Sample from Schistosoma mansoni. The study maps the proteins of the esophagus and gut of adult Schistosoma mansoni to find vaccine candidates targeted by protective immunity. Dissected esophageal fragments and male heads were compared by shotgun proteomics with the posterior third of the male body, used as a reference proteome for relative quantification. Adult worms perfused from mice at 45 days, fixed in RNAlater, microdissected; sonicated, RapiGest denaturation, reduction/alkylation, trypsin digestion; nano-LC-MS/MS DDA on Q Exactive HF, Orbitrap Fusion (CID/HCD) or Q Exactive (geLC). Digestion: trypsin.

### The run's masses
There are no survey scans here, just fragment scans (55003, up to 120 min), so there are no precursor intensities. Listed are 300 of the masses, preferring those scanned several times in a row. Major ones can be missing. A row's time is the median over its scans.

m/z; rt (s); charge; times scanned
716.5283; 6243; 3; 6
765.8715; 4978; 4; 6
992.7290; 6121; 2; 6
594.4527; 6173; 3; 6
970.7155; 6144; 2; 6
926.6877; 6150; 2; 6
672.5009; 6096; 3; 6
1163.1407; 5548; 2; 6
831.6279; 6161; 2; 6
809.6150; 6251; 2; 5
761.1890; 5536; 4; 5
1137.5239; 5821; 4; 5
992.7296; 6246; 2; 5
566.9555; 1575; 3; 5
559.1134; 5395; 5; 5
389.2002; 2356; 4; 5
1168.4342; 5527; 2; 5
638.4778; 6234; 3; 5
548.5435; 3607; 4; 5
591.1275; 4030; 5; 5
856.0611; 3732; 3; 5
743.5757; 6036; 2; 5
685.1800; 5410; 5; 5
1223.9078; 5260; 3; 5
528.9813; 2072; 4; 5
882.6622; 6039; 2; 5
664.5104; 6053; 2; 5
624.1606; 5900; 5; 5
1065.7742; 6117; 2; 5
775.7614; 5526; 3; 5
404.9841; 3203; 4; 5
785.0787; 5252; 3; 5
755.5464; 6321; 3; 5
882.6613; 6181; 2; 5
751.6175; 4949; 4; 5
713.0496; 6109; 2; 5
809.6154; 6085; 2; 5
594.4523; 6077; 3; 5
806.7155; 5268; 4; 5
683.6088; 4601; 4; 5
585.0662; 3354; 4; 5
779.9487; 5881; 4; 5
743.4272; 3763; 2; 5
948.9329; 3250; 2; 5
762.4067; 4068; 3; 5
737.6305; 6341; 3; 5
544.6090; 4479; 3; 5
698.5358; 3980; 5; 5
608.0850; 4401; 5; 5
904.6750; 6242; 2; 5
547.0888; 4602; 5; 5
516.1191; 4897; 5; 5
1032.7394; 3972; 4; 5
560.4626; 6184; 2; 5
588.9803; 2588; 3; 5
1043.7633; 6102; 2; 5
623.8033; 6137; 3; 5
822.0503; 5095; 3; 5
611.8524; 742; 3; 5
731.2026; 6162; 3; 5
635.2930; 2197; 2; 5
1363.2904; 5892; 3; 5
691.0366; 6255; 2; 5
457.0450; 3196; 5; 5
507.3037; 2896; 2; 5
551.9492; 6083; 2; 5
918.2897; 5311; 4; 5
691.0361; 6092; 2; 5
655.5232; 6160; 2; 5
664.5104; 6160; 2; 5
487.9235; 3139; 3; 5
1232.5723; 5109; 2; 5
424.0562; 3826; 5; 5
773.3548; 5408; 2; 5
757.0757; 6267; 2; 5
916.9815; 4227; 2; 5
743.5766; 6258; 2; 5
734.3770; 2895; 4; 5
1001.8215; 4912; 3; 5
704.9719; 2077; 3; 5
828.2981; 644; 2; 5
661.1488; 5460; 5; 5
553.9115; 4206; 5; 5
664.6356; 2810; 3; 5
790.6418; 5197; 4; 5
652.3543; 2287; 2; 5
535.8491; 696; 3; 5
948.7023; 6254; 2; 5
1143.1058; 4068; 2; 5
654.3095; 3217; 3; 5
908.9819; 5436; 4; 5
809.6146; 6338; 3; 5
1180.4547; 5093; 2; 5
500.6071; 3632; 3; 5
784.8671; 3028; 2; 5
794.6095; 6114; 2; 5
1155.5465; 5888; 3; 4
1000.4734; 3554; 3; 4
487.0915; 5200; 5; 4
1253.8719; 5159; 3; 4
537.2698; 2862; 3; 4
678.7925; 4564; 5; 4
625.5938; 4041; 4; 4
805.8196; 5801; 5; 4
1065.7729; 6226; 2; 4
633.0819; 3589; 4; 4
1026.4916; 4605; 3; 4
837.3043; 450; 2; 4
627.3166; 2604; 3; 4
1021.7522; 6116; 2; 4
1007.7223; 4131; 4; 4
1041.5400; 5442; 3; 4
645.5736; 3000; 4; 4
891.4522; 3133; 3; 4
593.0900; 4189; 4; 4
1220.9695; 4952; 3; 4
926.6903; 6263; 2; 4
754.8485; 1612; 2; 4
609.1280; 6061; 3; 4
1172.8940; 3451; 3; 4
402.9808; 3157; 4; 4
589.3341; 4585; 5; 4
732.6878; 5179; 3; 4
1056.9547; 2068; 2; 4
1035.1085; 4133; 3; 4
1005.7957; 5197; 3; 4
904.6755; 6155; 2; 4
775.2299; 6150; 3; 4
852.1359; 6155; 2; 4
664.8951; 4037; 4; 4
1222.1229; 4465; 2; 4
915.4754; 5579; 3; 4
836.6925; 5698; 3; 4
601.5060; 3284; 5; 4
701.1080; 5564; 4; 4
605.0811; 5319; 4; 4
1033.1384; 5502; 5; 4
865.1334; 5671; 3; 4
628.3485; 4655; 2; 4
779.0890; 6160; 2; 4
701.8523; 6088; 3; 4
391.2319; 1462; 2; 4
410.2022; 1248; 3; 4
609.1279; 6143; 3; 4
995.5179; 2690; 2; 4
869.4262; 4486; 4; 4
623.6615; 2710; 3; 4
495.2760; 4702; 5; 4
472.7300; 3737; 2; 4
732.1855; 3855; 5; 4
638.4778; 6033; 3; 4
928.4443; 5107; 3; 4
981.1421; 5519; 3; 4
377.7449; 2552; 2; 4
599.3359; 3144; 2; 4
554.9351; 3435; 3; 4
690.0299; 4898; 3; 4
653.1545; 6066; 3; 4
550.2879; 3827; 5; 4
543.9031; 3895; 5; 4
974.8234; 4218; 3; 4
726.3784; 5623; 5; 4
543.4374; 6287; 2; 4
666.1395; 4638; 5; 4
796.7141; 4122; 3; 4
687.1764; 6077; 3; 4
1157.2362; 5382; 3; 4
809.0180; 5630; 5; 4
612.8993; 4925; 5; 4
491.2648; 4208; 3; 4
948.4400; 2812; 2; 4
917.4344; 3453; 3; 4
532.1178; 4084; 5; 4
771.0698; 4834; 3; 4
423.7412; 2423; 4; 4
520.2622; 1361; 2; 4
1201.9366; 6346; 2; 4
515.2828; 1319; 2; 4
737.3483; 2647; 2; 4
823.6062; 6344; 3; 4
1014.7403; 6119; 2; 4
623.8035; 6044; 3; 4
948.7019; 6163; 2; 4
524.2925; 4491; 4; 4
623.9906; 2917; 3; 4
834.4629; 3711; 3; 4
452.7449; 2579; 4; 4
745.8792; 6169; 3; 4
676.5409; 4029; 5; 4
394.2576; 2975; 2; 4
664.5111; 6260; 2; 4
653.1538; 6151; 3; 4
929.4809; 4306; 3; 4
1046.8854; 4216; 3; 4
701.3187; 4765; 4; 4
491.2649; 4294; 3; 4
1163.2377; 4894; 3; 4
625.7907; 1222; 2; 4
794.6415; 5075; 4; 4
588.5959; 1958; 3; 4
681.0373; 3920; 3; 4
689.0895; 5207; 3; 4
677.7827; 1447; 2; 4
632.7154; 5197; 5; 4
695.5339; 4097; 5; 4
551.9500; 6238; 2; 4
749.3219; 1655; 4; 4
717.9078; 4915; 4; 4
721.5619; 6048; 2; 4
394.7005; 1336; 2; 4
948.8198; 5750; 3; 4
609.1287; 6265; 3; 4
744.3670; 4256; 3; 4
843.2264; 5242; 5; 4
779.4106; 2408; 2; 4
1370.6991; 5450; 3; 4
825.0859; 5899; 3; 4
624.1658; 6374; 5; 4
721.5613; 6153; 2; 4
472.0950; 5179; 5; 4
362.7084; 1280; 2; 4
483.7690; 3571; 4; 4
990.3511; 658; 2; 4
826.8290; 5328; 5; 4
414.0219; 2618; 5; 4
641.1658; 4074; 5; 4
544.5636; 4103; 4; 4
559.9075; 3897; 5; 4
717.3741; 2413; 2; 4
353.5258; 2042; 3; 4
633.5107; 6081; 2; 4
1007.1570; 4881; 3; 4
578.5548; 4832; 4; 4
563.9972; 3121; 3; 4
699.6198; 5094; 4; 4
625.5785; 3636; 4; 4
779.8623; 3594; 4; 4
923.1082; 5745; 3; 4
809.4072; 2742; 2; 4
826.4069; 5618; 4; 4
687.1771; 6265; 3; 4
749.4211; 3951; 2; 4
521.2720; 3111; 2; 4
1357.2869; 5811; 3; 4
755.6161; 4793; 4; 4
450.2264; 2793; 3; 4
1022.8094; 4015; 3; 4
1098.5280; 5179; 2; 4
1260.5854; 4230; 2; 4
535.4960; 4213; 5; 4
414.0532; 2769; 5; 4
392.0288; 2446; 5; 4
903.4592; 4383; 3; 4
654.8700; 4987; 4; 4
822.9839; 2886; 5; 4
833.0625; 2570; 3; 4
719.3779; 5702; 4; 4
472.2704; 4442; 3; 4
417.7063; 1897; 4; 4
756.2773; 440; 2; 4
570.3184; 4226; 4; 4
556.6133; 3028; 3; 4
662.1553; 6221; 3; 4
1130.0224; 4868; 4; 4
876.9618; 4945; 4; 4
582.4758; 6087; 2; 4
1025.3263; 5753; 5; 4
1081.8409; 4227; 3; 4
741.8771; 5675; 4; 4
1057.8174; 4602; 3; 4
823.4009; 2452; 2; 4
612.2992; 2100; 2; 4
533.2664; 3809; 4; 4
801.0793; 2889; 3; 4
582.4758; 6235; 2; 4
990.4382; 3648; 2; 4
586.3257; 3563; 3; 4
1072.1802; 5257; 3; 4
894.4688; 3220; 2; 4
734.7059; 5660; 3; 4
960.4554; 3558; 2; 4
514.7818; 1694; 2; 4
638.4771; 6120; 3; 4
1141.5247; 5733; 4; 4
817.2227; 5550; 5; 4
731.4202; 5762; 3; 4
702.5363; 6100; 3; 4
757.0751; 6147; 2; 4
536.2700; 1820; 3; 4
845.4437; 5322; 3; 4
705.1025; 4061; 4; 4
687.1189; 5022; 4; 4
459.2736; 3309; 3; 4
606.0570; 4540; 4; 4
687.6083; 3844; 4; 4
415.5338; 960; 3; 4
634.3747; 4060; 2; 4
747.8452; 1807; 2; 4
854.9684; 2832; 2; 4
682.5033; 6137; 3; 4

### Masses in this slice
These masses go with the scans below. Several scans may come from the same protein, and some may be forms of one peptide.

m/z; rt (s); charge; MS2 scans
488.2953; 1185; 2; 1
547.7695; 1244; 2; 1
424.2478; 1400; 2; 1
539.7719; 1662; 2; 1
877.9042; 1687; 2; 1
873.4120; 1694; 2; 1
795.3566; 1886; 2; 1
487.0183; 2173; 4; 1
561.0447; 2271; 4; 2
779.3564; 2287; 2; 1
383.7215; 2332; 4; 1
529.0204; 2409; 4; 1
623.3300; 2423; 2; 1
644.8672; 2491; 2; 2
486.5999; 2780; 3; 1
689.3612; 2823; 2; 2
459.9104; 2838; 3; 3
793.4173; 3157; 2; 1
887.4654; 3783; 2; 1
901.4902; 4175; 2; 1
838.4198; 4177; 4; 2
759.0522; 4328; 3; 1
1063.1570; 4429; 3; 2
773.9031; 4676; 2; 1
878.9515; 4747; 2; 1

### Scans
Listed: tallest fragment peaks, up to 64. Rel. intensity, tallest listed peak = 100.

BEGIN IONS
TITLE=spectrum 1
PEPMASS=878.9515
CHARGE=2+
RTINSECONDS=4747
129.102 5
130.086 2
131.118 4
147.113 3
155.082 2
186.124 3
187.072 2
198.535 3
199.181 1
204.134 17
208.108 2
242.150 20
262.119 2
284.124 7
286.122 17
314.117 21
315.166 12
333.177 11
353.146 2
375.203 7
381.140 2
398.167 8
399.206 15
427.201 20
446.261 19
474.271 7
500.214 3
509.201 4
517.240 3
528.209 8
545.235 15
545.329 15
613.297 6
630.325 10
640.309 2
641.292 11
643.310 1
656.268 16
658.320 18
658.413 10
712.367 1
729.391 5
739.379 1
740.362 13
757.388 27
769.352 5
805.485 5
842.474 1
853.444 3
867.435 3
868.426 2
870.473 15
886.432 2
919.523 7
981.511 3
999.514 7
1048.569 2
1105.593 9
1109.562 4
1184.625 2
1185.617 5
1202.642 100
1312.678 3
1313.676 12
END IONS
Assignments: {"147.113": "y1 +K", "204.134": "y2 +G", "333.177": "y3 +E", "446.261": "y4 +I", "545.329": "y5 +V", "658.413": "y6 +L", "805.485": "y7 +F", "919.523": "y8 +N", "1048.569": "y9 +E", "1105.593": "y10 +G", "1202.642": "y11 +P", "314.117": "b3 +C[Pyro-carbamidomethyl]GI", "427.201": "b4 +I", "129.102": "y1-H2O", "130.086": "y1-NH3", "186.124": "y2-H2O", "315.166": "y3-H2O", "1184.625": "y11-H2O", "1185.617": "y11-NH3", "1312.678": "y12-H2O", "1313.676": "y12-NH3", "286.122": "a3", "399.206": "a4", "155.082": "int PG", "187.072": "int GE", "242.150": "int IQ", "262.119": "int NF", "284.124": "int PGE", "375.203": "int NFL", "398.167": "int PGEN", "474.271": "int NFLV", "545.235": "int PGENF", "658.320": "int PGENFL"}
Interpretation: C[Pyro-carbamidomethyl]GIIQPGENFLVIEGK - 0.70
From: Calcium-transporting ATPase (A0A5K4F3X6), if the peptide is right

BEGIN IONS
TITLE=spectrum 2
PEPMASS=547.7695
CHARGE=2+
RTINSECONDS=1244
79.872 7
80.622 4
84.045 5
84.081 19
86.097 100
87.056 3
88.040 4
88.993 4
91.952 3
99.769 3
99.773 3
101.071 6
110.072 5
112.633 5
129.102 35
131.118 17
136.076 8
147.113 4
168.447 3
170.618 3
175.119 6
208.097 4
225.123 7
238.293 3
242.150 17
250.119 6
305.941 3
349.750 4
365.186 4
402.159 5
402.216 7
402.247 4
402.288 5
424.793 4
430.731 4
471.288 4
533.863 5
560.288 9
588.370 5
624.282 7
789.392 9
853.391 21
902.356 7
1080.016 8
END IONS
Assignments: {"147.113": "y1 +K", "365.186": "y3 +AM[Oxidation]", "624.282": "y5 +MQ", "853.391": "y7 +TQ", "242.150": "b2 +IQ", "129.102": "y1-H2O", "560.288": "y5-CH4SO", "789.392": "y7-CH4SO", "225.123": "b2-NH3", "84.045": "immonium Q-NH3", "84.081": "immonium K-NH3", "86.097": "immonium L/I", "101.071": "immonium Q"}
Interpretation: IQTQMQAM[Oxidation]K - 0.90
From: Calcium-transporting ATPase (A0A5K4F3X6)

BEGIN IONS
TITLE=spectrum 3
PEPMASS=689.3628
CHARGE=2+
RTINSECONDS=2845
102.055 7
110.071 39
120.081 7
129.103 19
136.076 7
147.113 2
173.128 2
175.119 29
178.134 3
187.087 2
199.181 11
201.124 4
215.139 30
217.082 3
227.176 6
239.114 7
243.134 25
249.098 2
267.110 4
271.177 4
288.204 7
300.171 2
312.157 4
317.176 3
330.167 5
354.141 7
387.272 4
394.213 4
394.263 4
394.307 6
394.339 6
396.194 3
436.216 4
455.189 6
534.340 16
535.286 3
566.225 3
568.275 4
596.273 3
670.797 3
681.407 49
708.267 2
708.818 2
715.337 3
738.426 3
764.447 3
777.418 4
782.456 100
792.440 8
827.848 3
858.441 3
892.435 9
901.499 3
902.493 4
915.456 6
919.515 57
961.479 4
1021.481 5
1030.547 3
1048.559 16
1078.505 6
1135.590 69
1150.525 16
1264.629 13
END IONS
Assignments: {"175.119": "y1 +R", "288.204": "y2 +I", "387.272": "y3 +V", "534.340": "y4 +F", "681.407": "y5 +F", "782.456": "y6 +T", "919.515": "y7 +H", "1048.559": "y8 +E", "1135.590": "y9 +S", "1264.629": "y10 +E", "243.134": "b2 +IE", "330.167": "b3 +S", "596.273": "b5 +EH", "271.177": "y2-NH3", "764.447": "y6-H2O", "901.499": "y7-H2O", "902.493": "y7-NH3", "1030.547": "y8-H2O", "312.157": "b3-H2O", "215.139": "a2", "568.275": "a5", "217.082": "int ES", "239.114": "int HT", "249.098": "int EH-H2O", "267.110": "int EH", "354.141": "int SEH", "394.213": "int FFV", "396.194": "int TFF", "455.189": "int SEHT", "102.055": "immonium E", "110.071": "immonium H", "120.081": "immonium F"}
Interpretation: IESEHTFFVIR - 0.99
From: Calcium-transporting ATPase (A0A5K4F3X6)

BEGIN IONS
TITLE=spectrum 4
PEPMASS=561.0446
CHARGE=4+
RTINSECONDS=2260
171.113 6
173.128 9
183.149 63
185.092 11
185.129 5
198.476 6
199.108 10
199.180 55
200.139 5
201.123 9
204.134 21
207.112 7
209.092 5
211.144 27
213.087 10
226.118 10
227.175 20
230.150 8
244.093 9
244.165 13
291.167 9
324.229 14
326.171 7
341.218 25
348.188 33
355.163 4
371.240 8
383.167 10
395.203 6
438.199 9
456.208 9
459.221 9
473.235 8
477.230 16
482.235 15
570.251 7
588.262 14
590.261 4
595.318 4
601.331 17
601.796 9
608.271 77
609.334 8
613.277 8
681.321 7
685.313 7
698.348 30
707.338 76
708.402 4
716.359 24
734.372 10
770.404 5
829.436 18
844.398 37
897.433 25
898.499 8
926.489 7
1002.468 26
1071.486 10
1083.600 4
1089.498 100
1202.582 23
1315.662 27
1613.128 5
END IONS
Assignments: {"204.134": "y2 +GK", "291.167": "y3 +S", "348.188": "y4 +G", "477.230": "y5 +E", "608.271": "y6 +M", "707.338": "y7 +V", "844.398": "y8 +H", "1002.468": "y10 +GT", "1089.498": "y11 +S", "1202.582": "y12 +L", "601.796": "y12²⁺", "1315.662": "y13 +L", "473.235": "b4", "601.331": "b5 +K", "716.359": "b6 +D", "926.489": "b8 +PI", "459.221": "y5-H2O", "590.261": "y6-H2O", "1071.486": "y11-H2O", "226.118": "b2-NH3", "355.163": "b3-NH3", "456.208": "b4-NH3", "698.348": "b6-H2O", "898.499": "a8", "173.128": "int LS-CO", "183.149": "int PI-CO", "185.092": "int DP-CO", "199.180": "int IL-CO", "201.123": "int LS", "211.144": "int PI", "213.087": "int DP", "227.175": "int IL", "230.150": "int TK", "244.093": "int NE", "324.229": "int PIL", "326.171": "int DPI", "383.167": "int SGTH", "395.203": "int GTHV"}
Interpretation: KNETKDPILLSGTHVMEGSGK - 0.99
From: Calcium-transporting ATPase (A0A5K4F3X6)

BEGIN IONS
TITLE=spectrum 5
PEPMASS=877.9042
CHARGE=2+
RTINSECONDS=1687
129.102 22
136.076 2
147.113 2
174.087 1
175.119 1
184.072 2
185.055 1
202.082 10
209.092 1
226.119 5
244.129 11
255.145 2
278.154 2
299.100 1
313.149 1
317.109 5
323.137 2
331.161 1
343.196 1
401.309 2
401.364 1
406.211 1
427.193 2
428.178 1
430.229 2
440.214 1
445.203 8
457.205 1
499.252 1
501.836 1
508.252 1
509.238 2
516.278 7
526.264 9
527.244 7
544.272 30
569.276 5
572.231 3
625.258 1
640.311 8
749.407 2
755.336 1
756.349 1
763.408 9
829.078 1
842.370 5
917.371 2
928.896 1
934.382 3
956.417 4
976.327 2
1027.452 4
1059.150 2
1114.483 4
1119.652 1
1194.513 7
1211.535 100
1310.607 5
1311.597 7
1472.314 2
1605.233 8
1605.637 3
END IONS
Assignments: {"147.113": "y1 +K", "278.154": "y2 +M", "406.211": "y3 +Q", "569.276": "y4 +Y", "640.311": "y5 +A", "755.336": "y6 +D", "842.370": "y7 +S", "956.417": "y8 +N", "1027.452": "y9 +A", "1114.483": "y10 +S", "1211.535": "y11 +P", "1310.607": "y12 +V", "202.082": "b2 +NS", "317.109": "b3 +D", "445.203": "b4 +K", "544.272": "b5 +V", "129.102": "y1-H2O", "1194.513": "y11-NH3", "184.072": "b2-H2O", "185.055": "b2-NH3", "299.100": "b3-H2O", "427.193": "b4-H2O", "428.178": "b4-NH3", "526.264": "b5-H2O", "527.244": "b5-NH3", "174.087": "a2", "516.278": "a5", "244.129": "int DK", "313.149": "int SDK-H2O", "331.161": "int SDK", "343.196": "int DKV", "430.229": "int SDKV", "457.205": "int PSANS", "572.231": "int PSANSD", "136.076": "immonium Y"}
Interpretation: NSDKVPSANSDAYQMK - 0.99
From: Calcium-transporting ATPase (A0A5K4F3X6)

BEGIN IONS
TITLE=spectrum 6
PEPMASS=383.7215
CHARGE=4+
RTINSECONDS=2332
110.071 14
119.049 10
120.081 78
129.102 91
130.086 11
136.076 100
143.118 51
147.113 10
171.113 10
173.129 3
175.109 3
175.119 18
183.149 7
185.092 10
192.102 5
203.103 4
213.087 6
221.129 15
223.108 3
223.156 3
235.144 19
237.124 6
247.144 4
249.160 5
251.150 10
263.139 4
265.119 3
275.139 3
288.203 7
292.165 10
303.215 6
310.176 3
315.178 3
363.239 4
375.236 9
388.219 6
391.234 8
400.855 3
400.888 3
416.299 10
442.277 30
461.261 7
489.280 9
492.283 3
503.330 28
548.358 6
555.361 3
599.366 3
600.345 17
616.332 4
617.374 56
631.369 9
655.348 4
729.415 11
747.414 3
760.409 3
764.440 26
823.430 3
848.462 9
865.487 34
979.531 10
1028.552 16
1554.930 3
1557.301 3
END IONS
Assignments: {"147.113": "y1 +K", "303.215": "y2 +R", "416.299": "y3 +I", "503.330": "y4 +S", "617.374": "y5 +N", "764.440": "y6 +F", "865.487": "y7 +T", "1028.552": "y8 +Y", "129.102": "y1-H2O", "130.086": "y1-NH3", "599.366": "y5-H2O", "600.345": "y5-NH3", "747.414": "y6-NH3", "848.462": "y7-NH3", "388.219": "b3-NH3", "249.160": "a2", "235.144": "int VY-CO", "237.124": "int YT-CO", "263.139": "int VY", "265.119": "int YT", "292.165": "int YK", "391.234": "int YKV", "492.283": "int KVYT", "120.081": "immonium F", "136.076": "immonium Y"}
Interpretation: LYKVYTFNSIRK - 0.99
From: Calcium-transporting ATPase (A0A5K4F3X6)

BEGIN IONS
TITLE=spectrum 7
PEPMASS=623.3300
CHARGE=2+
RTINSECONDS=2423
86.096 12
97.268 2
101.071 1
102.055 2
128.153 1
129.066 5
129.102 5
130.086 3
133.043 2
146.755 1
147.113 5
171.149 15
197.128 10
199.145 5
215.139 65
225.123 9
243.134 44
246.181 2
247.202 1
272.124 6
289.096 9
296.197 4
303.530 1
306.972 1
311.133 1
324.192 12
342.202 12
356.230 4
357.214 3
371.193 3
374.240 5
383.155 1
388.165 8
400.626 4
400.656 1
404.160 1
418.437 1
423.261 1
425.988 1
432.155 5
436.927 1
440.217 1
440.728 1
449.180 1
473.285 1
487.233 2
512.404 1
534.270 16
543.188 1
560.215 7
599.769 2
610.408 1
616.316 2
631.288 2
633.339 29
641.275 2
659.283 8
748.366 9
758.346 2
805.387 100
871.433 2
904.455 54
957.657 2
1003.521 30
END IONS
Assignments: {"147.113": "y1 +K", "246.181": "y2 +V", "374.240": "y3 +Q", "534.270": "y4 +C[Carbamidomethyl]", "633.339": "y5 +V", "748.366": "y6 +D", "805.387": "y7 +G", "904.455": "y8 +V", "1003.521": "y9 +V", "243.134": "b2 +EI", "342.202": "b3 +V", "129.102": "y1-H2O", "130.086": "y1-NH3", "356.230": "y3-H2O", "357.214": "y3-NH3", "616.316": "y5-NH3", "225.123": "b2-H2O", "324.192": "b3-H2O", "423.261": "b4-H2O", "102.055": "a1", "215.139": "a2", "171.149": "int VV-CO", "199.145": "int VV", "272.124": "int VGD", "289.096": "int C[Carbamidomethyl]Q", "371.193": "int VVGD", "388.165": "int VC[Carbamidomethyl]Q", "432.155": "int GDVC[Carbamidomethyl]", "487.233": "int VC[Carbamidomethyl]QV", "86.096": "immonium L/I", "101.071": "immonium Q", "133.043": "immonium C(cam)"}
Interpretation: EIVVGDVC[Carbamidomethyl]QVK - 0.99
From: Calcium-transporting ATPase (A0A5K4F3X6)

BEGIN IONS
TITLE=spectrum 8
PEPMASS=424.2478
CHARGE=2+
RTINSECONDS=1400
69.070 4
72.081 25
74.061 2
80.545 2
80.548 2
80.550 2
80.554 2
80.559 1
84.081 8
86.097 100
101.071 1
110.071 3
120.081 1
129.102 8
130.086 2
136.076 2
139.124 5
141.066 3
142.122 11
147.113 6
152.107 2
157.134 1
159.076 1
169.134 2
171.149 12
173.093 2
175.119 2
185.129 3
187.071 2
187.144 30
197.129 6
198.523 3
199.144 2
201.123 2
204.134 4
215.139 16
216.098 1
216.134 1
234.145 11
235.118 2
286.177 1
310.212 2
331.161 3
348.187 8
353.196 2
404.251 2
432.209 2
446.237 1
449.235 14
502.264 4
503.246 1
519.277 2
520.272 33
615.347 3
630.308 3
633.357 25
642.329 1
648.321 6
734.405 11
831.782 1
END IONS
Assignments: {"147.113": "y1 +K", "234.145": "y2 +S", "348.187": "y3 +N", "449.235": "y4 +T", "520.272": "y5 +A", "633.357": "y6 +I", "734.405": "y7 +T", "215.139": "b2 +IT", "129.102": "y1-H2O", "130.086": "y1-NH3", "216.134": "y2-H2O", "331.161": "y3-NH3", "432.209": "y4-NH3", "502.264": "y5-H2O", "503.246": "y5-NH3", "615.347": "y6-H2O", "197.129": "b2-H2O", "310.212": "b3-H2O", "187.144": "a2", "157.134": "int IA-CO", "173.093": "int AT", "185.129": "int IA", "216.098": "int TN", "286.177": "int TIA", "74.061": "immonium T", "84.081": "immonium K-NH3", "86.097": "immonium L/I"}
Interpretation: ITIATNSK - 0.99
From: Calcium-transporting ATPase (A0A5K4F3X6)

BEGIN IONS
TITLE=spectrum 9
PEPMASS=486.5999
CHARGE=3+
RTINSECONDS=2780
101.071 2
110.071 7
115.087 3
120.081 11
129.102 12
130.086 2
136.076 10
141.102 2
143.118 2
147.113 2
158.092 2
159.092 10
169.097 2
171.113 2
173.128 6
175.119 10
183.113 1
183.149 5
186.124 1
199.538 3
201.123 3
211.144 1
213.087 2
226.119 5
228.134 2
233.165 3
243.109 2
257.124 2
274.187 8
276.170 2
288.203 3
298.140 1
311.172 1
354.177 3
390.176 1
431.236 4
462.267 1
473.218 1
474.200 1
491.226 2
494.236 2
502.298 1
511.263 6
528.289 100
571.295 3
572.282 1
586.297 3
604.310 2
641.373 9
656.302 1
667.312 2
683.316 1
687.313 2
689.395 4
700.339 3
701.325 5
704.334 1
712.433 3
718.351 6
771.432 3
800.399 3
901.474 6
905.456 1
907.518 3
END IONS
Assignments: {"175.119": "y1 +R", "431.236": "y3 +QQ", "528.289": "y4 +P", "641.373": "y5 +I", "228.134": "b2 +IN", "604.310": "b6", "718.351": "b7 +N", "158.092": "y1-NH3", "511.263": "y4-NH3", "311.172": "b3-H2O", "586.297": "b6-H2O", "700.339": "b7-H2O", "701.325": "b7-NH3", "800.399": "b8-NH3", "183.149": "int IP-CO", "211.144": "int IP", "226.119": "int PQ", "243.109": "int GAN", "257.124": "int QQ", "354.177": "int PQQ", "390.176": "int FGAN", "101.071": "immonium Q", "120.081": "immonium F"}
Interpretation: INTFGANVIPQQR - 0.99
From: Calcium-transporting ATPase (A0A5K4F3X6)

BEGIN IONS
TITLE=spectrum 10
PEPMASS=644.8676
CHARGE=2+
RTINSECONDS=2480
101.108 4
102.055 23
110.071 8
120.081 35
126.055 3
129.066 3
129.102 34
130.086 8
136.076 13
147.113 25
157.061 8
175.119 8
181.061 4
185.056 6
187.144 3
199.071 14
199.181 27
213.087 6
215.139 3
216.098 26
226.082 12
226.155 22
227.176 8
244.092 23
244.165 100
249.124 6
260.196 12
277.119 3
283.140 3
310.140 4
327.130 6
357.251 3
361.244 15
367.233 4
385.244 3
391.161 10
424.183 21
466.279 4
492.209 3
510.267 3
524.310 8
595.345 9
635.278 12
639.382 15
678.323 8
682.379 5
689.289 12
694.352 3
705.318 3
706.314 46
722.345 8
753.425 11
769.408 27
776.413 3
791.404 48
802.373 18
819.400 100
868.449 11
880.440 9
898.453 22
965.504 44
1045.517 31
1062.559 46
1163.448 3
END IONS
Assignments: {"147.113": "y1 +K", "244.165": "y2 +P", "357.251": "y3 +L", "639.382": "y6 +PNA", "753.425": "y7 +N", "868.449": "y8 +D", "965.504": "y9 +P", "1062.559": "y10 +P", "227.176": "b2 +LL", "129.102": "y1-H2O", "130.086": "y1-NH3", "226.155": "y2-H2O", "199.181": "a2", "283.140": "int PNA", "310.140": "int PPD", "327.130": "int PDN", "424.183": "int PPDN", "635.278": "int PPDNPN", "101.108": "immonium K"}
Interpretation: LLPPDNPNALPK - 0.99
From: Calcium-transporting ATPase (A0A5K4F3X6)
Probably mixed in: NEFESSAYTLK (2+), giving b2 244.092, y2 260.196, y3 361.244, b3 391.161, y4 524.310, y5 595.345, y6 682.379, y7 769.408, y8 898.453, y9 1045.517

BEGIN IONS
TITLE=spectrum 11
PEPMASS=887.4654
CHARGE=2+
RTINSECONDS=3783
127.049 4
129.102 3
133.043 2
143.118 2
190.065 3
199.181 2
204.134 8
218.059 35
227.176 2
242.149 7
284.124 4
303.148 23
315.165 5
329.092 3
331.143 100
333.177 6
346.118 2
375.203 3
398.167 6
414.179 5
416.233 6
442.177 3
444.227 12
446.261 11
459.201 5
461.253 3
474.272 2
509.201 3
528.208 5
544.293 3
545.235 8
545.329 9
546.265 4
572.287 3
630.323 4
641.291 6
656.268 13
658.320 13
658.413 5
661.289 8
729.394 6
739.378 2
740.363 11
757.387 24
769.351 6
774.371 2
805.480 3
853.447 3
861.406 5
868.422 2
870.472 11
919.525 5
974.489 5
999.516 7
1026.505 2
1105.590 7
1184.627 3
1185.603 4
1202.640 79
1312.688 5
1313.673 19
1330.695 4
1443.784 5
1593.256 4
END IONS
Assignments: {"204.134": "y2 +GK", "333.177": "y3 +E", "446.261": "y4 +I", "545.329": "y5 +V", "658.413": "y6 +L", "805.480": "y7 +F", "919.525": "y8 +N", "1105.590": "y10 +GE", "1202.640": "y11 +P", "1330.695": "y12 +Q", "1443.784": "y13 +I", "218.059": "b2 +C[Carbamidomethyl]G", "331.143": "b3 +I", "444.227": "b4 +I", "572.287": "b5 +Q", "129.102": "y1-H2O", "315.165": "y3-H2O", "544.293": "y10-H2O²⁺", "1184.627": "y11-H2O", "1312.688": "y12-H2O", "1313.673": "y12-NH3", "133.043": "a1", "190.065": "a2", "303.148": "a3", "416.233": "a4", "199.181": "int II-CO", "227.176": "int II", "242.149": "int IQ", "284.124": "int PGE", "375.203": "int NFL", "398.167": "int PGEN", "474.272": "int NFLV", "545.235": "int PGENF", "658.320": "int PGENFL"}
Interpretation: C[Carbamidomethyl]GIIQPGENFLVIEGK - 0.99
From: Calcium-transporting ATPase (A0A5K4F3X6)

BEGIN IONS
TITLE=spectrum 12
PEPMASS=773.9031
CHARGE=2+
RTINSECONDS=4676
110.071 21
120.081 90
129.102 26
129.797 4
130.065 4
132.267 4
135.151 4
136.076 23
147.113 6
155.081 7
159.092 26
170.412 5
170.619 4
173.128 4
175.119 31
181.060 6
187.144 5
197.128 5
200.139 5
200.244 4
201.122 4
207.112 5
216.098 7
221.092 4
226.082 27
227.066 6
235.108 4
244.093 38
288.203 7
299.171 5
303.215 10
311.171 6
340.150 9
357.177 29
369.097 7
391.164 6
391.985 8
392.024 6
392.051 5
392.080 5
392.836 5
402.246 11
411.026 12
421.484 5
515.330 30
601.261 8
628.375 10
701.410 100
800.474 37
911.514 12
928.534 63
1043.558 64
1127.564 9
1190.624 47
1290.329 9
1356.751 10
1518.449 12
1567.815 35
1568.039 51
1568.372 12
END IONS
Assignments: {"175.119": "y1 +R", "288.203": "y2 +L", "402.246": "y3 +N", "515.330": "y4 +I", "701.410": "y5 +W", "800.474": "y6 +V", "928.534": "y7 +Q", "1043.558": "y8 +D", "1190.624": "y9 +F", "244.093": "b2 +QD", "357.177": "b3 +L", "911.514": "y7-NH3", "226.082": "b2-H2O", "227.066": "b2-NH3", "340.150": "b3-NH3", "601.261": "b5-H2O", "216.098": "a2", "391.164": "int FDQ", "120.081": "immonium F", "159.092": "immonium W"}
Interpretation: QDLFDQVWINLR - 0.99
From: Calcium-transporting ATPase (A0A5K4F3X6)

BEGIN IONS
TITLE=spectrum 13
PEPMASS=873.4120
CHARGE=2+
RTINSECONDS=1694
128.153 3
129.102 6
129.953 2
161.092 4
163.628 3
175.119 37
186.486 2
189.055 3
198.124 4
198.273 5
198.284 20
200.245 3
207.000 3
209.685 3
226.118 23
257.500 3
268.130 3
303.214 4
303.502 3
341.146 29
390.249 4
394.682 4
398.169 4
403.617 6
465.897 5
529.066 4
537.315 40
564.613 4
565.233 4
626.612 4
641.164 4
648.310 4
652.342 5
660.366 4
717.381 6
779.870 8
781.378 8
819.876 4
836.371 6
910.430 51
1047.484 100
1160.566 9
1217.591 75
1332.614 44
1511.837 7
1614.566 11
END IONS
Assignments: {"175.119": "y1 +R", "303.214": "y2 +K", "390.249": "y3 +S", "537.315": "y4 +F", "652.342": "y5 +D", "781.378": "y6 +E", "910.430": "y7 +E", "1047.484": "y8 +H", "1160.566": "y9 +L", "1217.591": "y10 +G", "1332.614": "y11 +D", "268.130": "b3-H2O", "161.092": "a2", "198.124": "int PQ-CO", "226.118": "int PQ", "341.146": "int PQD", "398.169": "int PQDG", "648.310": "int PQDGLH"}
Interpretation: TSPQDGLHEEDFSKR - 0.99
From: Calcium-transporting ATPase (A0A5K4F3X6)

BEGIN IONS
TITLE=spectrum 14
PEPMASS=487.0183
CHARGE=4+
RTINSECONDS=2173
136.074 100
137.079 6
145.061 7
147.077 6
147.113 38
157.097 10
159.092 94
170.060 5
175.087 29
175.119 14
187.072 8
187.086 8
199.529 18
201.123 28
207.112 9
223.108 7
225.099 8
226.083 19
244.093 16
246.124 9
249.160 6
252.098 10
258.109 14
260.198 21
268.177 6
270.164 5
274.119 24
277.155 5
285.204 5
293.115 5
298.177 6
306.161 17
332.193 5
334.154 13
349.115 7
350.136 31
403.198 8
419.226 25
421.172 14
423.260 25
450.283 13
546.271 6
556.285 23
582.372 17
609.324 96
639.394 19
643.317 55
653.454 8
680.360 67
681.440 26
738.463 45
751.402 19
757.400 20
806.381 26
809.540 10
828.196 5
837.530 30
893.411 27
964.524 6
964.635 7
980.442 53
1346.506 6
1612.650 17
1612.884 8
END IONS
Assignments: {"147.113": "y1 +K", "260.198": "y2 +I", "423.260": "y3 +Y", "609.324": "y5 +GE", "680.360": "y6 +A", "751.402": "y7 +A", "285.204": "b2 +KR", "582.372": "b5 +PTV", "681.440": "b6 +V", "738.463": "b7 +G", "837.530": "b8 +V", "268.177": "b2-NH3", "809.540": "a8", "258.109": "int AGE", "298.177": "int PTV", "350.136": "int GEY", "421.172": "int AGEY", "136.074": "immonium Y"}
Interpretation: KRPTVVGVNENAAGEYIK - 0.99
From: Calcium-transporting ATPase (A0A5K4F3X6)
Probably mixed in: GSFWSSYSHSANK (3+), giving b2 145.061, y3 332.193, y4 419.226, y5 556.285, y6 643.317, y7 806.381, y8 893.411, y9 980.442

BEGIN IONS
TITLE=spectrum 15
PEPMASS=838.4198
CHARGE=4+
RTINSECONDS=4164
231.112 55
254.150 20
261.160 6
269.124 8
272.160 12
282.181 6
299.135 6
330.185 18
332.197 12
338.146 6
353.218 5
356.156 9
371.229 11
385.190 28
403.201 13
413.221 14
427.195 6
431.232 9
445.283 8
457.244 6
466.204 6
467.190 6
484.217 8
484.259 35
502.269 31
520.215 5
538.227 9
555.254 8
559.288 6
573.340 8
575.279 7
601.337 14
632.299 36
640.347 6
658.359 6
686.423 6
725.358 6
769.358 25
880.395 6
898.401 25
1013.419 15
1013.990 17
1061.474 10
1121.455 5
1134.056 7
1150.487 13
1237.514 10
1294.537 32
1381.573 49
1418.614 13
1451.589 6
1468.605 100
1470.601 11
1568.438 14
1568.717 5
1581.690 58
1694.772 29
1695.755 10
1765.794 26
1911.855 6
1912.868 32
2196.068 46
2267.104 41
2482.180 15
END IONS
Assignments: {"575.279": "y6", "632.299": "y7 +G", "769.358": "y8 +H", "898.401": "y9 +E", "1013.419": "y10 +D", "1150.487": "y11 +H", "1237.514": "y12 +S", "1294.537": "y13 +G", "1381.573": "y14 +S", "1468.605": "y15 +S", "1581.690": "y16 +L", "1694.772": "y17 +L", "1765.794": "y18 +A", "1912.868": "y19 +F", "2196.068": "y22 +GII", "2267.104": "y23 +A", "1134.056": "y23²⁺", "2482.180": "y25 +SQ", "330.185": "b3 +MVV", "431.232": "b4 +T", "502.269": "b5 +A", "601.337": "b6 +V", "658.359": "b7 +G", "880.395": "y9-H2O", "1451.589": "y15-NH3", "413.221": "b4-H2O", "484.259": "b5-H2O", "640.347": "b7-H2O", "573.340": "a6", "254.150": "int VGP", "261.160": "int IF", "269.124": "int GPN", "272.160": "int VTA", "299.135": "int PNS", "332.197": "int IFA", "356.156": "int GPNS", "371.229": "int VVTA", "427.195": "int PNSQ", "445.283": "int IIFA", "555.254": "int PNSQAG"}
Interpretation: MVVTAVGPNSQAGIIFALLSSGSHDEHGGGGQEK - 0.99
From: Calcium-transporting ATPase (A0A5K4F3X6)

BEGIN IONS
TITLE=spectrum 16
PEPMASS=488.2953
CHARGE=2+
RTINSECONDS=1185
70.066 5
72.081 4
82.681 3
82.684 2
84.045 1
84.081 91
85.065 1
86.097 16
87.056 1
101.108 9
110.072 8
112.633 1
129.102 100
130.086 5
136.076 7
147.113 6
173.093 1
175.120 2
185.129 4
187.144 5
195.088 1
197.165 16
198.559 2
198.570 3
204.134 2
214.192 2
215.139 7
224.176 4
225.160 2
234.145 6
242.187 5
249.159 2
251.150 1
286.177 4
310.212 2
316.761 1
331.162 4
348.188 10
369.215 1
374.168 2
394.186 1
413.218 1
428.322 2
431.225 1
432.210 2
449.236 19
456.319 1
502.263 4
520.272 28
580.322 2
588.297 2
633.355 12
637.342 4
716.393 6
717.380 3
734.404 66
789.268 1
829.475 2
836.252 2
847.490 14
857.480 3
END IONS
Relative to scan 8, this peptide measures about 128.10 Da heavier. Shared peaks include scan 8's y1, y2, y3, y4, y5, y6 and y7.
Assignments: {"147.113": "y1 +K", "234.145": "y2 +S", "348.188": "y3 +N", "449.236": "y4 +T", "520.272": "y5 +A", "633.355": "y6 +I", "734.404": "y7 +T", "847.490": "y8 +I", "242.187": "b2 +KI", "456.319": "b4 +TI", "829.475": "b8", "129.102": "y1-H2O", "130.086": "y1-NH3", "331.162": "y3-NH3", "431.225": "y4-H2O", "432.210": "y4-NH3", "502.263": "y5-H2O", "716.393": "y7-H2O", "717.380": "y7-NH3", "224.176": "b2-H2O", "225.160": "b2-NH3", "101.108": "a1", "214.192": "a2", "428.322": "a4", "173.093": "int AT", "185.129": "int IA", "187.144": "int IT-CO", "215.139": "int IT", "286.177": "int TIA", "374.168": "int ATNS", "84.081": "immonium K-NH3", "86.097": "immonium L/I", "87.056": "immonium N"}
Interpretation: KITIATNSK - 0.99
From: Calcium-transporting ATPase (A0A5K4F3X6)

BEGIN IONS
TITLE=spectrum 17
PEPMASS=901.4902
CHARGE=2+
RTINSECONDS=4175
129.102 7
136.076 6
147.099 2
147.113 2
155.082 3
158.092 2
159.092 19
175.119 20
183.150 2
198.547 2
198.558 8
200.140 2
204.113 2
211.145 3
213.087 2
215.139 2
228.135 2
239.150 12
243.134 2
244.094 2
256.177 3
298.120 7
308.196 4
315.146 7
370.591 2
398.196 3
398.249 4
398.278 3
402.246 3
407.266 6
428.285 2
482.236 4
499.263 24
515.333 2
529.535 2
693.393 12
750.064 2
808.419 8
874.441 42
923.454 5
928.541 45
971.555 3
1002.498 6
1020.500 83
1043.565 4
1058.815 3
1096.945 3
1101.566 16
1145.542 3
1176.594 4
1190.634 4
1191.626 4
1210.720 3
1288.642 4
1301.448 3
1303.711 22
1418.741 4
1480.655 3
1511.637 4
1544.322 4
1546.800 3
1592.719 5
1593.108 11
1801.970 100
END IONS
Against scan 12, this peptide measures about 255.17 Da heavier. The peaks in common include scan 12's y1, y3, y4, y7, y8 and y9. Shifted by that mass: scan 12's b2 to 499.263 (b4 here).
Assignments: {"175.119": "y1 +R", "402.246": "y3 +NL", "515.333": "y4 +I", "928.541": "y7 +QVW", "1043.565": "y8 +D", "1190.634": "y9 +F", "1303.711": "y10 +L", "1418.741": "y11 +D", "1546.800": "y12 +Q", "256.177": "b2 +VR", "499.263": "b4 +QD", "874.441": "b7 +LFD", "1002.498": "b8 +Q", "1101.566": "b9 +V", "158.092": "y1-NH3", "239.150": "b2-NH3", "482.236": "b4-NH3", "1801.970": "parent", "159.092": "immonium W"}
Interpretation: VRQDLFDQVWINLR - 0.99
From: Calcium-transporting ATPase (A0A5K4F3X6)

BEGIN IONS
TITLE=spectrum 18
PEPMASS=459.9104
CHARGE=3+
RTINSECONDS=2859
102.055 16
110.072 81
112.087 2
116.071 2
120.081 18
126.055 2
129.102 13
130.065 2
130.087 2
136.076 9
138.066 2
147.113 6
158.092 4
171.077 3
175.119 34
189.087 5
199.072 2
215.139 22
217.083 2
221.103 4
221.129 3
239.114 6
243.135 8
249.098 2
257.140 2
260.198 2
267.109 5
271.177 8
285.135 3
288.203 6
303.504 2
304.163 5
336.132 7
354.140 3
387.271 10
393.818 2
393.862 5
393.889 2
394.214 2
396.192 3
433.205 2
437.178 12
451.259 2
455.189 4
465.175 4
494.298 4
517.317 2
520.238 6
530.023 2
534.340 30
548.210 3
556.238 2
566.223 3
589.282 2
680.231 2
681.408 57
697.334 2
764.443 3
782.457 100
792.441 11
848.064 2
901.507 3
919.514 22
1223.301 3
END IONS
The same neutral mass as scan 3, at another charge and at about the same time. Recurring here: that scan's b2, y1, y2, y3, y4, y5, y6 and y7.
Assignments: {"175.119": "y1 +R", "288.203": "y2 +I", "387.271": "y3 +V", "534.340": "y4 +F", "681.408": "y5 +F", "782.457": "y6 +T", "919.514": "y7 +H", "243.135": "b2 +IE", "158.092": "y1-NH3", "271.177": "y2-NH3", "517.317": "y4-NH3", "764.443": "y6-H2O", "901.507": "y7-H2O", "451.259": "y7-H2O²⁺", "215.139": "a2", "189.087": "int ES-CO", "199.072": "int ES-H2O", "217.083": "int ES", "221.103": "int HT-H2O", "239.114": "int HT", "249.098": "int EH-H2O", "267.109": "int EH", "336.132": "int SEH-H2O", "354.140": "int SEH", "394.214": "int FFV", "396.192": "int TFF", "455.189": "int SEHT", "102.055": "immonium E", "110.072": "immonium H", "112.087": "immonium R-NH3", "120.081": "immonium F"}
Interpretation: IESEHTFFVIR - 0.99
From: Calcium-transporting ATPase (A0A5K4F3X6)

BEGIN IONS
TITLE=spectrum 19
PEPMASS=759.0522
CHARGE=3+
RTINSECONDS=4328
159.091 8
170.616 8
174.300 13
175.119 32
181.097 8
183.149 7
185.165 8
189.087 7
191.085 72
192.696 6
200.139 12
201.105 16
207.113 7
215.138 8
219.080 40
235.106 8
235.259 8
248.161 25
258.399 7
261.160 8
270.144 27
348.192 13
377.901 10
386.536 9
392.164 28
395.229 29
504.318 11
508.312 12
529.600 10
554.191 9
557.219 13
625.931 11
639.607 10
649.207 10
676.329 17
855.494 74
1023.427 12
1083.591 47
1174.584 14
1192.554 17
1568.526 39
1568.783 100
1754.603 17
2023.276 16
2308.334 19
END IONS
Assignments: {"248.161": "y2 +TK", "395.229": "y3 +F", "508.312": "y4 +L", "855.494": "y7 +SFL", "1083.591": "y9 +PM", "219.080": "b2 +SM", "1192.554": "b11", "191.085": "a2", "348.192": "int SFL"}
Interpretation: SMSTVIKESDNPMSFLLFTK - 0.90
From: Calcium-transporting ATPase (A0A5K4F3X6)

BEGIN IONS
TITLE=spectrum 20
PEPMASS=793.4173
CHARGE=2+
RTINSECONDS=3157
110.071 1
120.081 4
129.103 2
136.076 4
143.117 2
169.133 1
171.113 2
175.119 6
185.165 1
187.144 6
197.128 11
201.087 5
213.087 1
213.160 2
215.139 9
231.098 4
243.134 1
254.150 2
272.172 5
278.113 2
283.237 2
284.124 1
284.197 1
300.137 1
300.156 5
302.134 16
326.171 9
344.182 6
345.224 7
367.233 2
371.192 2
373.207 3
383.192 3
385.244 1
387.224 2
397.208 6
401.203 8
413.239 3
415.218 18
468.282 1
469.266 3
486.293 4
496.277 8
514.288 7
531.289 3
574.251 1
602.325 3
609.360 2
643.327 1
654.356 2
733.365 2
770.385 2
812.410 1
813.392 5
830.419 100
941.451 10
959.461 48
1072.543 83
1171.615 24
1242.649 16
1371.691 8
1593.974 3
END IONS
Assignments: {"175.119": "y1 +R", "345.224": "y3 +GL", "531.289": "y5 +GE", "602.325": "y6 +A", "733.365": "y7 +M", "830.419": "y8 +P", "959.461": "y9 +E", "1072.543": "y10 +I", "1171.615": "y11 +V", "1242.649": "y12 +A", "1371.691": "y13 +E", "215.139": "b2 +LT", "344.182": "b3 +E", "415.218": "b4 +A", "514.288": "b5 +V", "812.410": "y8-H2O", "813.392": "y8-NH3", "941.451": "y9-H2O", "197.128": "b2-H2O", "326.171": "b3-H2O", "397.208": "b4-H2O", "496.277": "b5-H2O", "609.360": "b6-H2O", "187.144": "a2", "387.224": "a4", "486.293": "a5", "143.117": "int AV-CO", "171.113": "int AV", "185.165": "int VI-CO", "201.087": "int EA", "213.087": "int TE-H2O", "213.160": "int VI", "231.098": "int TE", "243.134": "int IE", "284.124": "int TEA-H2O", "284.197": "int AVI", "300.137": "int PMA", "300.156": "int EAV", "302.134": "int TEA", "401.203": "int TEAV", "413.239": "int EAVI"}
Interpretation: LTEAVIEPMAGEGLR - 0.99
From: Calcium-transporting ATPase (A0A5K4F3X6)

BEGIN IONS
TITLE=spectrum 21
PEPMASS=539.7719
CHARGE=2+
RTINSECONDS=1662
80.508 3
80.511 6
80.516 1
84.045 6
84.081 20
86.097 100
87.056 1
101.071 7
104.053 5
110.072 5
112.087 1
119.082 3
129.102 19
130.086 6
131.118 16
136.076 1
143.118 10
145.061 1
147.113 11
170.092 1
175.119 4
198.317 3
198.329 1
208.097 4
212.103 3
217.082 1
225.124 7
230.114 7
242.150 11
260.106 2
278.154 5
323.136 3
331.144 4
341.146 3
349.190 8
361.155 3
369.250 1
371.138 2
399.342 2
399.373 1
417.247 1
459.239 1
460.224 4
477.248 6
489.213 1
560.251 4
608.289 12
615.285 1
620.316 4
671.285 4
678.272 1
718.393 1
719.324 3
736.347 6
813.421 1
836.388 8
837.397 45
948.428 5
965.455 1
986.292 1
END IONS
Compared with scan 2, this peptide measures about 16.00 Da lighter. The peaks in common include scan 2's b2 and y1. Shifted by that mass: that scan's y3 to 349.190, y5 to 608.289, y7 to 837.397.
Assignments: {"147.113": "y1 +K", "278.154": "y2 +M", "349.190": "y3 +A", "477.248": "y4 +Q", "608.289": "y5 +M", "736.347": "y6 +Q", "837.397": "y7 +T", "965.455": "y8 +Q", "242.150": "b2 +IQ", "129.102": "y1-H2O", "130.086": "y1-NH3", "459.239": "y4-H2O", "460.224": "y4-NH3", "719.324": "y6-NH3", "948.428": "y8-NH3", "225.124": "b2-NH3", "212.103": "int QT-H2O", "230.114": "int QT", "260.106": "int QM", "331.144": "int MQA", "361.155": "int TQM", "489.213": "int QTQM", "84.045": "immonium Q-NH3", "84.081": "immonium K-NH3", "86.097": "immonium L/I", "101.071": "immonium Q", "104.053": "immonium M"}
Interpretation: IQTQMQAMK - 0.99
From: Calcium-transporting ATPase (A0A5K4F3X6)

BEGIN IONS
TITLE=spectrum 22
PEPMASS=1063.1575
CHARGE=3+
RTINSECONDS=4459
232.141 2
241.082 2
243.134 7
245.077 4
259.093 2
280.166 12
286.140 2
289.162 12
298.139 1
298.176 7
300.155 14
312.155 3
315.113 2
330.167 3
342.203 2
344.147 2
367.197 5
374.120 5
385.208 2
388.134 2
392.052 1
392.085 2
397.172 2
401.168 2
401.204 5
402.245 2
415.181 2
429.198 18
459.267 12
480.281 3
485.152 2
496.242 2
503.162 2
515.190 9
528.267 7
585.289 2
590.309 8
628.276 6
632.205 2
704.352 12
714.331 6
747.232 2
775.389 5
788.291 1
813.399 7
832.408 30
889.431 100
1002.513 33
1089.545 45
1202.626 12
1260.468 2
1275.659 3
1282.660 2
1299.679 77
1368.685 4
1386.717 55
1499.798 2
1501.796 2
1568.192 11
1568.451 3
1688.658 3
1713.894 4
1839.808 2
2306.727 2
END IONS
Assignments: {"232.141": "y2 +GR", "289.162": "y3 +G", "402.245": "y4 +I", "459.267": "y5 +G", "590.309": "y6 +M", "704.352": "y7 +N", "775.389": "y8 +A", "832.408": "y9 +G", "889.431": "y10 +G", "1002.513": "y11 +L", "1089.545": "y12 +S", "1202.626": "y13 +L", "1299.679": "y14 +P", "1386.717": "y15 +S", "1499.798": "y16 +I", "300.155": "b3 +DAI", "429.198": "b4 +E", "528.267": "b5 +V", "585.289": "b6 +G", "714.331": "b7 +E", "813.399": "b8 +V", "1688.658": "b15", "1282.660": "y14-NH3", "401.204": "a4", "241.082": "int EE-H2O", "243.134": "int IE", "245.077": "int DE", "259.093": "int EE", "280.166": "int ISP-H2O", "286.140": "int EVG", "298.176": "int ISP", "312.155": "int EIS-H2O", "330.167": "int EIS", "342.203": "int IEV", "344.147": "int EVD", "374.120": "int DEE", "385.208": "int VGEV", "388.134": "int EEE", "401.168": "int GEVD", "415.181": "int EVGE", "503.162": "int DEEE"}
Interpretation: DAIEVGEVDEEEEDEISPLSLGGANMGIGGR - 0.99
From: Calcium-transporting ATPase (A0A5K4F3X6)

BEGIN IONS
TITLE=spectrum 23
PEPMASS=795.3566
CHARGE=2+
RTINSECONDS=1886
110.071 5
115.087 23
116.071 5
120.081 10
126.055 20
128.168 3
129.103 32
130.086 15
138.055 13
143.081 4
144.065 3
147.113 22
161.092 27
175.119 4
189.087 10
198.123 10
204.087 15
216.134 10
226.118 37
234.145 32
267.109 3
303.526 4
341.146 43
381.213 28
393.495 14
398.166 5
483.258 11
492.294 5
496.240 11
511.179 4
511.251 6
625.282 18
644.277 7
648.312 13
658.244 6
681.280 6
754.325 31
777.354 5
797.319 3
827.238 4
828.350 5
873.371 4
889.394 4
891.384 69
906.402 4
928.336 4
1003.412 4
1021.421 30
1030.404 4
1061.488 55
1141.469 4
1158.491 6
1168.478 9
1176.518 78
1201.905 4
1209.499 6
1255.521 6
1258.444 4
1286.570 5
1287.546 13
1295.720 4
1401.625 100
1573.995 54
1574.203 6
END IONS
Relative to scan 13, this peptide measures about 156.11 Da lighter. Shifted by that mass: scan 13's y3 to 234.145 (y2 here), y4 to 381.213 (y3 here), y5 to 496.240 (y4 here), y6 to 625.282 (y5 here), y7 to 754.325 (y6 here).
Assignments: {"147.113": "y1 +K", "234.145": "y2 +S", "381.213": "y3 +F", "496.240": "y4 +D", "625.282": "y5 +E", "754.325": "y6 +E", "891.384": "y7 +H", "1061.488": "y9 +GL", "1176.518": "y10 +D", "1401.625": "y12 +PQ", "189.087": "b2 +TS", "1209.499": "b11", "129.103": "y1-H2O", "130.086": "y1-NH3", "216.134": "y2-H2O", "873.371": "y7-H2O", "1286.570": "y11-H2O", "1287.546": "y11-NH3", "644.277": "y11-NH3²⁺", "161.092": "a2", "198.123": "int PQ-CO", "226.118": "int PQ", "267.109": "int HE", "341.146": "int PQD", "398.166": "int PQDG", "511.179": "int HEED", "511.251": "int PQDGL", "648.312": "int PQDGLH", "110.071": "immonium H", "120.081": "immonium F"}
Interpretation: TSPQDGLHEEDFSK - 0.99
From: Calcium-transporting ATPase (A0A5K4F3X6)

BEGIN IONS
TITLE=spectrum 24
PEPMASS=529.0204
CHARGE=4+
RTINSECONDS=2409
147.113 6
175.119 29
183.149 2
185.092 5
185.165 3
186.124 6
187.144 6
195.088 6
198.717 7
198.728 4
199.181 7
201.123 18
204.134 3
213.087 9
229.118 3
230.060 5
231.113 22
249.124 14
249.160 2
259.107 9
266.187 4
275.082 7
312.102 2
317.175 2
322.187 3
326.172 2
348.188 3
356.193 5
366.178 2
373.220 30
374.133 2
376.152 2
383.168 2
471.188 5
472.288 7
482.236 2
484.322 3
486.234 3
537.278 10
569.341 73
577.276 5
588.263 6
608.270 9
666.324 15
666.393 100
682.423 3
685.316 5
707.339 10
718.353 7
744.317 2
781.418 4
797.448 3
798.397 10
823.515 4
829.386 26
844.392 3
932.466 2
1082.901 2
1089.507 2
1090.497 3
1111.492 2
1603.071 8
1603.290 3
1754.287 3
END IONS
Against scan 4, the neutral mass is about 128.10 Da lighter. The peaks in common include that scan's y2, y4, y6, y7, y8 and y11. Moved by the same mass: that scan's b6 to 588.263 (b5 here), b8 to 798.397 (b7 here).
Assignments: {"147.113": "y1 +K", "204.134": "y2 +G", "348.188": "y4 +GS", "608.270": "y6 +ME", "707.339": "y7 +V", "844.392": "y8 +H", "1089.507": "y11 +SGT", "588.263": "b5", "685.316": "b6 +P", "798.397": "b7 +I", "186.124": "y2-H2O"}
Interpretation: NETKDPILLSGTHVMEGSGK - 0.90
From: Calcium-transporting ATPase (A0A5K4F3X6)

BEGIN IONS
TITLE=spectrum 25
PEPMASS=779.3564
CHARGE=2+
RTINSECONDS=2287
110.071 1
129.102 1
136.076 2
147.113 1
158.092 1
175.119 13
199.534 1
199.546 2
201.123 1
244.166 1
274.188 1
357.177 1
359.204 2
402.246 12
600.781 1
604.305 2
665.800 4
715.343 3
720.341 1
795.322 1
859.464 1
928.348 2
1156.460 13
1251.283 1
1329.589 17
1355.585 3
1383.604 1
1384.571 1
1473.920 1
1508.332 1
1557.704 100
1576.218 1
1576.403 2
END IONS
Assignments: {"175.119": "y1 +R", "274.188": "y2 +V", "402.246": "y3 +Q", "604.305": "y5 +SD", "1329.589": "y12", "1156.460": "b11", "158.092": "y1-NH3", "715.343": "y6-H2O", "201.123": "a2", "1557.704": "parent"}
Interpretation: IDESSLTGESDQVR plus a sodium ion in place of a proton (+21.982 Da), site not determined - 0.40
From: Calcium-transporting ATPase (A0A5K4F3X6), if the peptide is right

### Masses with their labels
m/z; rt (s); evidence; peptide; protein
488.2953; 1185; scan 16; KITIATNSK; Calcium-transporting ATPase (A0A5K4F3X6)
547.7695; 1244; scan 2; IQTQMQAM[Oxidation]K; Calcium-transporting ATPase (A0A5K4F3X6)
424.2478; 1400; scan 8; ITIATNSK; Calcium-transporting ATPase (A0A5K4F3X6)
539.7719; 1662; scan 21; IQTQMQAMK; Calcium-transporting ATPase (A0A5K4F3X6)
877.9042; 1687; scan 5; NSDKVPSANSDAYQMK; Calcium-transporting ATPase (A0A5K4F3X6)
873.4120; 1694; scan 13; TSPQDGLHEEDFSKR; Calcium-transporting ATPase (A0A5K4F3X6)
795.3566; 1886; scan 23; TSPQDGLHEEDFSK; Calcium-transporting ATPase (A0A5K4F3X6)
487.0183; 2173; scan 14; KRPTVVGVNENAAGEYIK; Calcium-transporting ATPase (A0A5K4F3X6)
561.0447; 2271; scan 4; KNETKDPILLSGTHVMEGSGK; Calcium-transporting ATPase (A0A5K4F3X6)
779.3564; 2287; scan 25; IDESSLTGESDQVR + a sodium ion in place of a proton (+21.982 Da) (site open) (only a guess); Calcium-transporting ATPase (A0A5K4F3X6), if the peptide is right
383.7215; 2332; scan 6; LYKVYTFNSIRK; Calcium-transporting ATPase (A0A5K4F3X6)
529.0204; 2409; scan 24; NETKDPILLSGTHVMEGSGK; Calcium-transporting ATPase (A0A5K4F3X6)
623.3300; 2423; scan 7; EIVVGDVC[Carbamidomethyl]QVK; Calcium-transporting ATPase (A0A5K4F3X6)
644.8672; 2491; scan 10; LLPPDNPNALPK; Calcium-transporting ATPase (A0A5K4F3X6)
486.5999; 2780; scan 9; INTFGANVIPQQR; Calcium-transporting ATPase (A0A5K4F3X6)
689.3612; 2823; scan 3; IESEHTFFVIR; Calcium-transporting ATPase (A0A5K4F3X6)
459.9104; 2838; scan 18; IESEHTFFVIR; Calcium-transporting ATPase (A0A5K4F3X6)
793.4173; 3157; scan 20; LTEAVIEPMAGEGLR; Calcium-transporting ATPase (A0A5K4F3X6)
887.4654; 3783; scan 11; C[Carbamidomethyl]GIIQPGENFLVIEGK; Calcium-transporting ATPase (A0A5K4F3X6)
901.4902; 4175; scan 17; VRQDLFDQVWINLR; Calcium-transporting ATPase (A0A5K4F3X6)
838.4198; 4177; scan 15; MVVTAVGPNSQAGIIFALLSSGSHDEHGGGGQEK; Calcium-transporting ATPase (A0A5K4F3X6)
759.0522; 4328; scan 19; SMSTVIKESDNPMSFLLFTK; Calcium-transporting ATPase (A0A5K4F3X6)
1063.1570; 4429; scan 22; DAIEVGEVDEEEEDEISPLSLGGANMGIGGR; Calcium-transporting ATPase (A0A5K4F3X6)
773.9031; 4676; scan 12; QDLFDQVWINLR; Calcium-transporting ATPase (A0A5K4F3X6)
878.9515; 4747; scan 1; C[Pyro-carbamidomethyl]GIIQPGENFLVIEGK (uncertain); Calcium-transporting ATPase (A0A5K4F3X6), if the peptide is right

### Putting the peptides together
- Scans 2, 3, 4, 5, 6, 7, 8, 9, 10, 11, 12, 13, 14, 15, 16, 17, 18, 19, 20, 21, 22, 23 and 24: 21 peptides of Calcium-transporting ATPase (A0A5K4F3X6). These scans cover residues 60-87, 173-183, 194-204, 237-291, 308-323, 515-526, 559-590, 621-635, 643-651, 722-737, 751-764, 1075-1123 and 1133-1141 of its 1186 residues. Scans 1 and 25 may belong here too.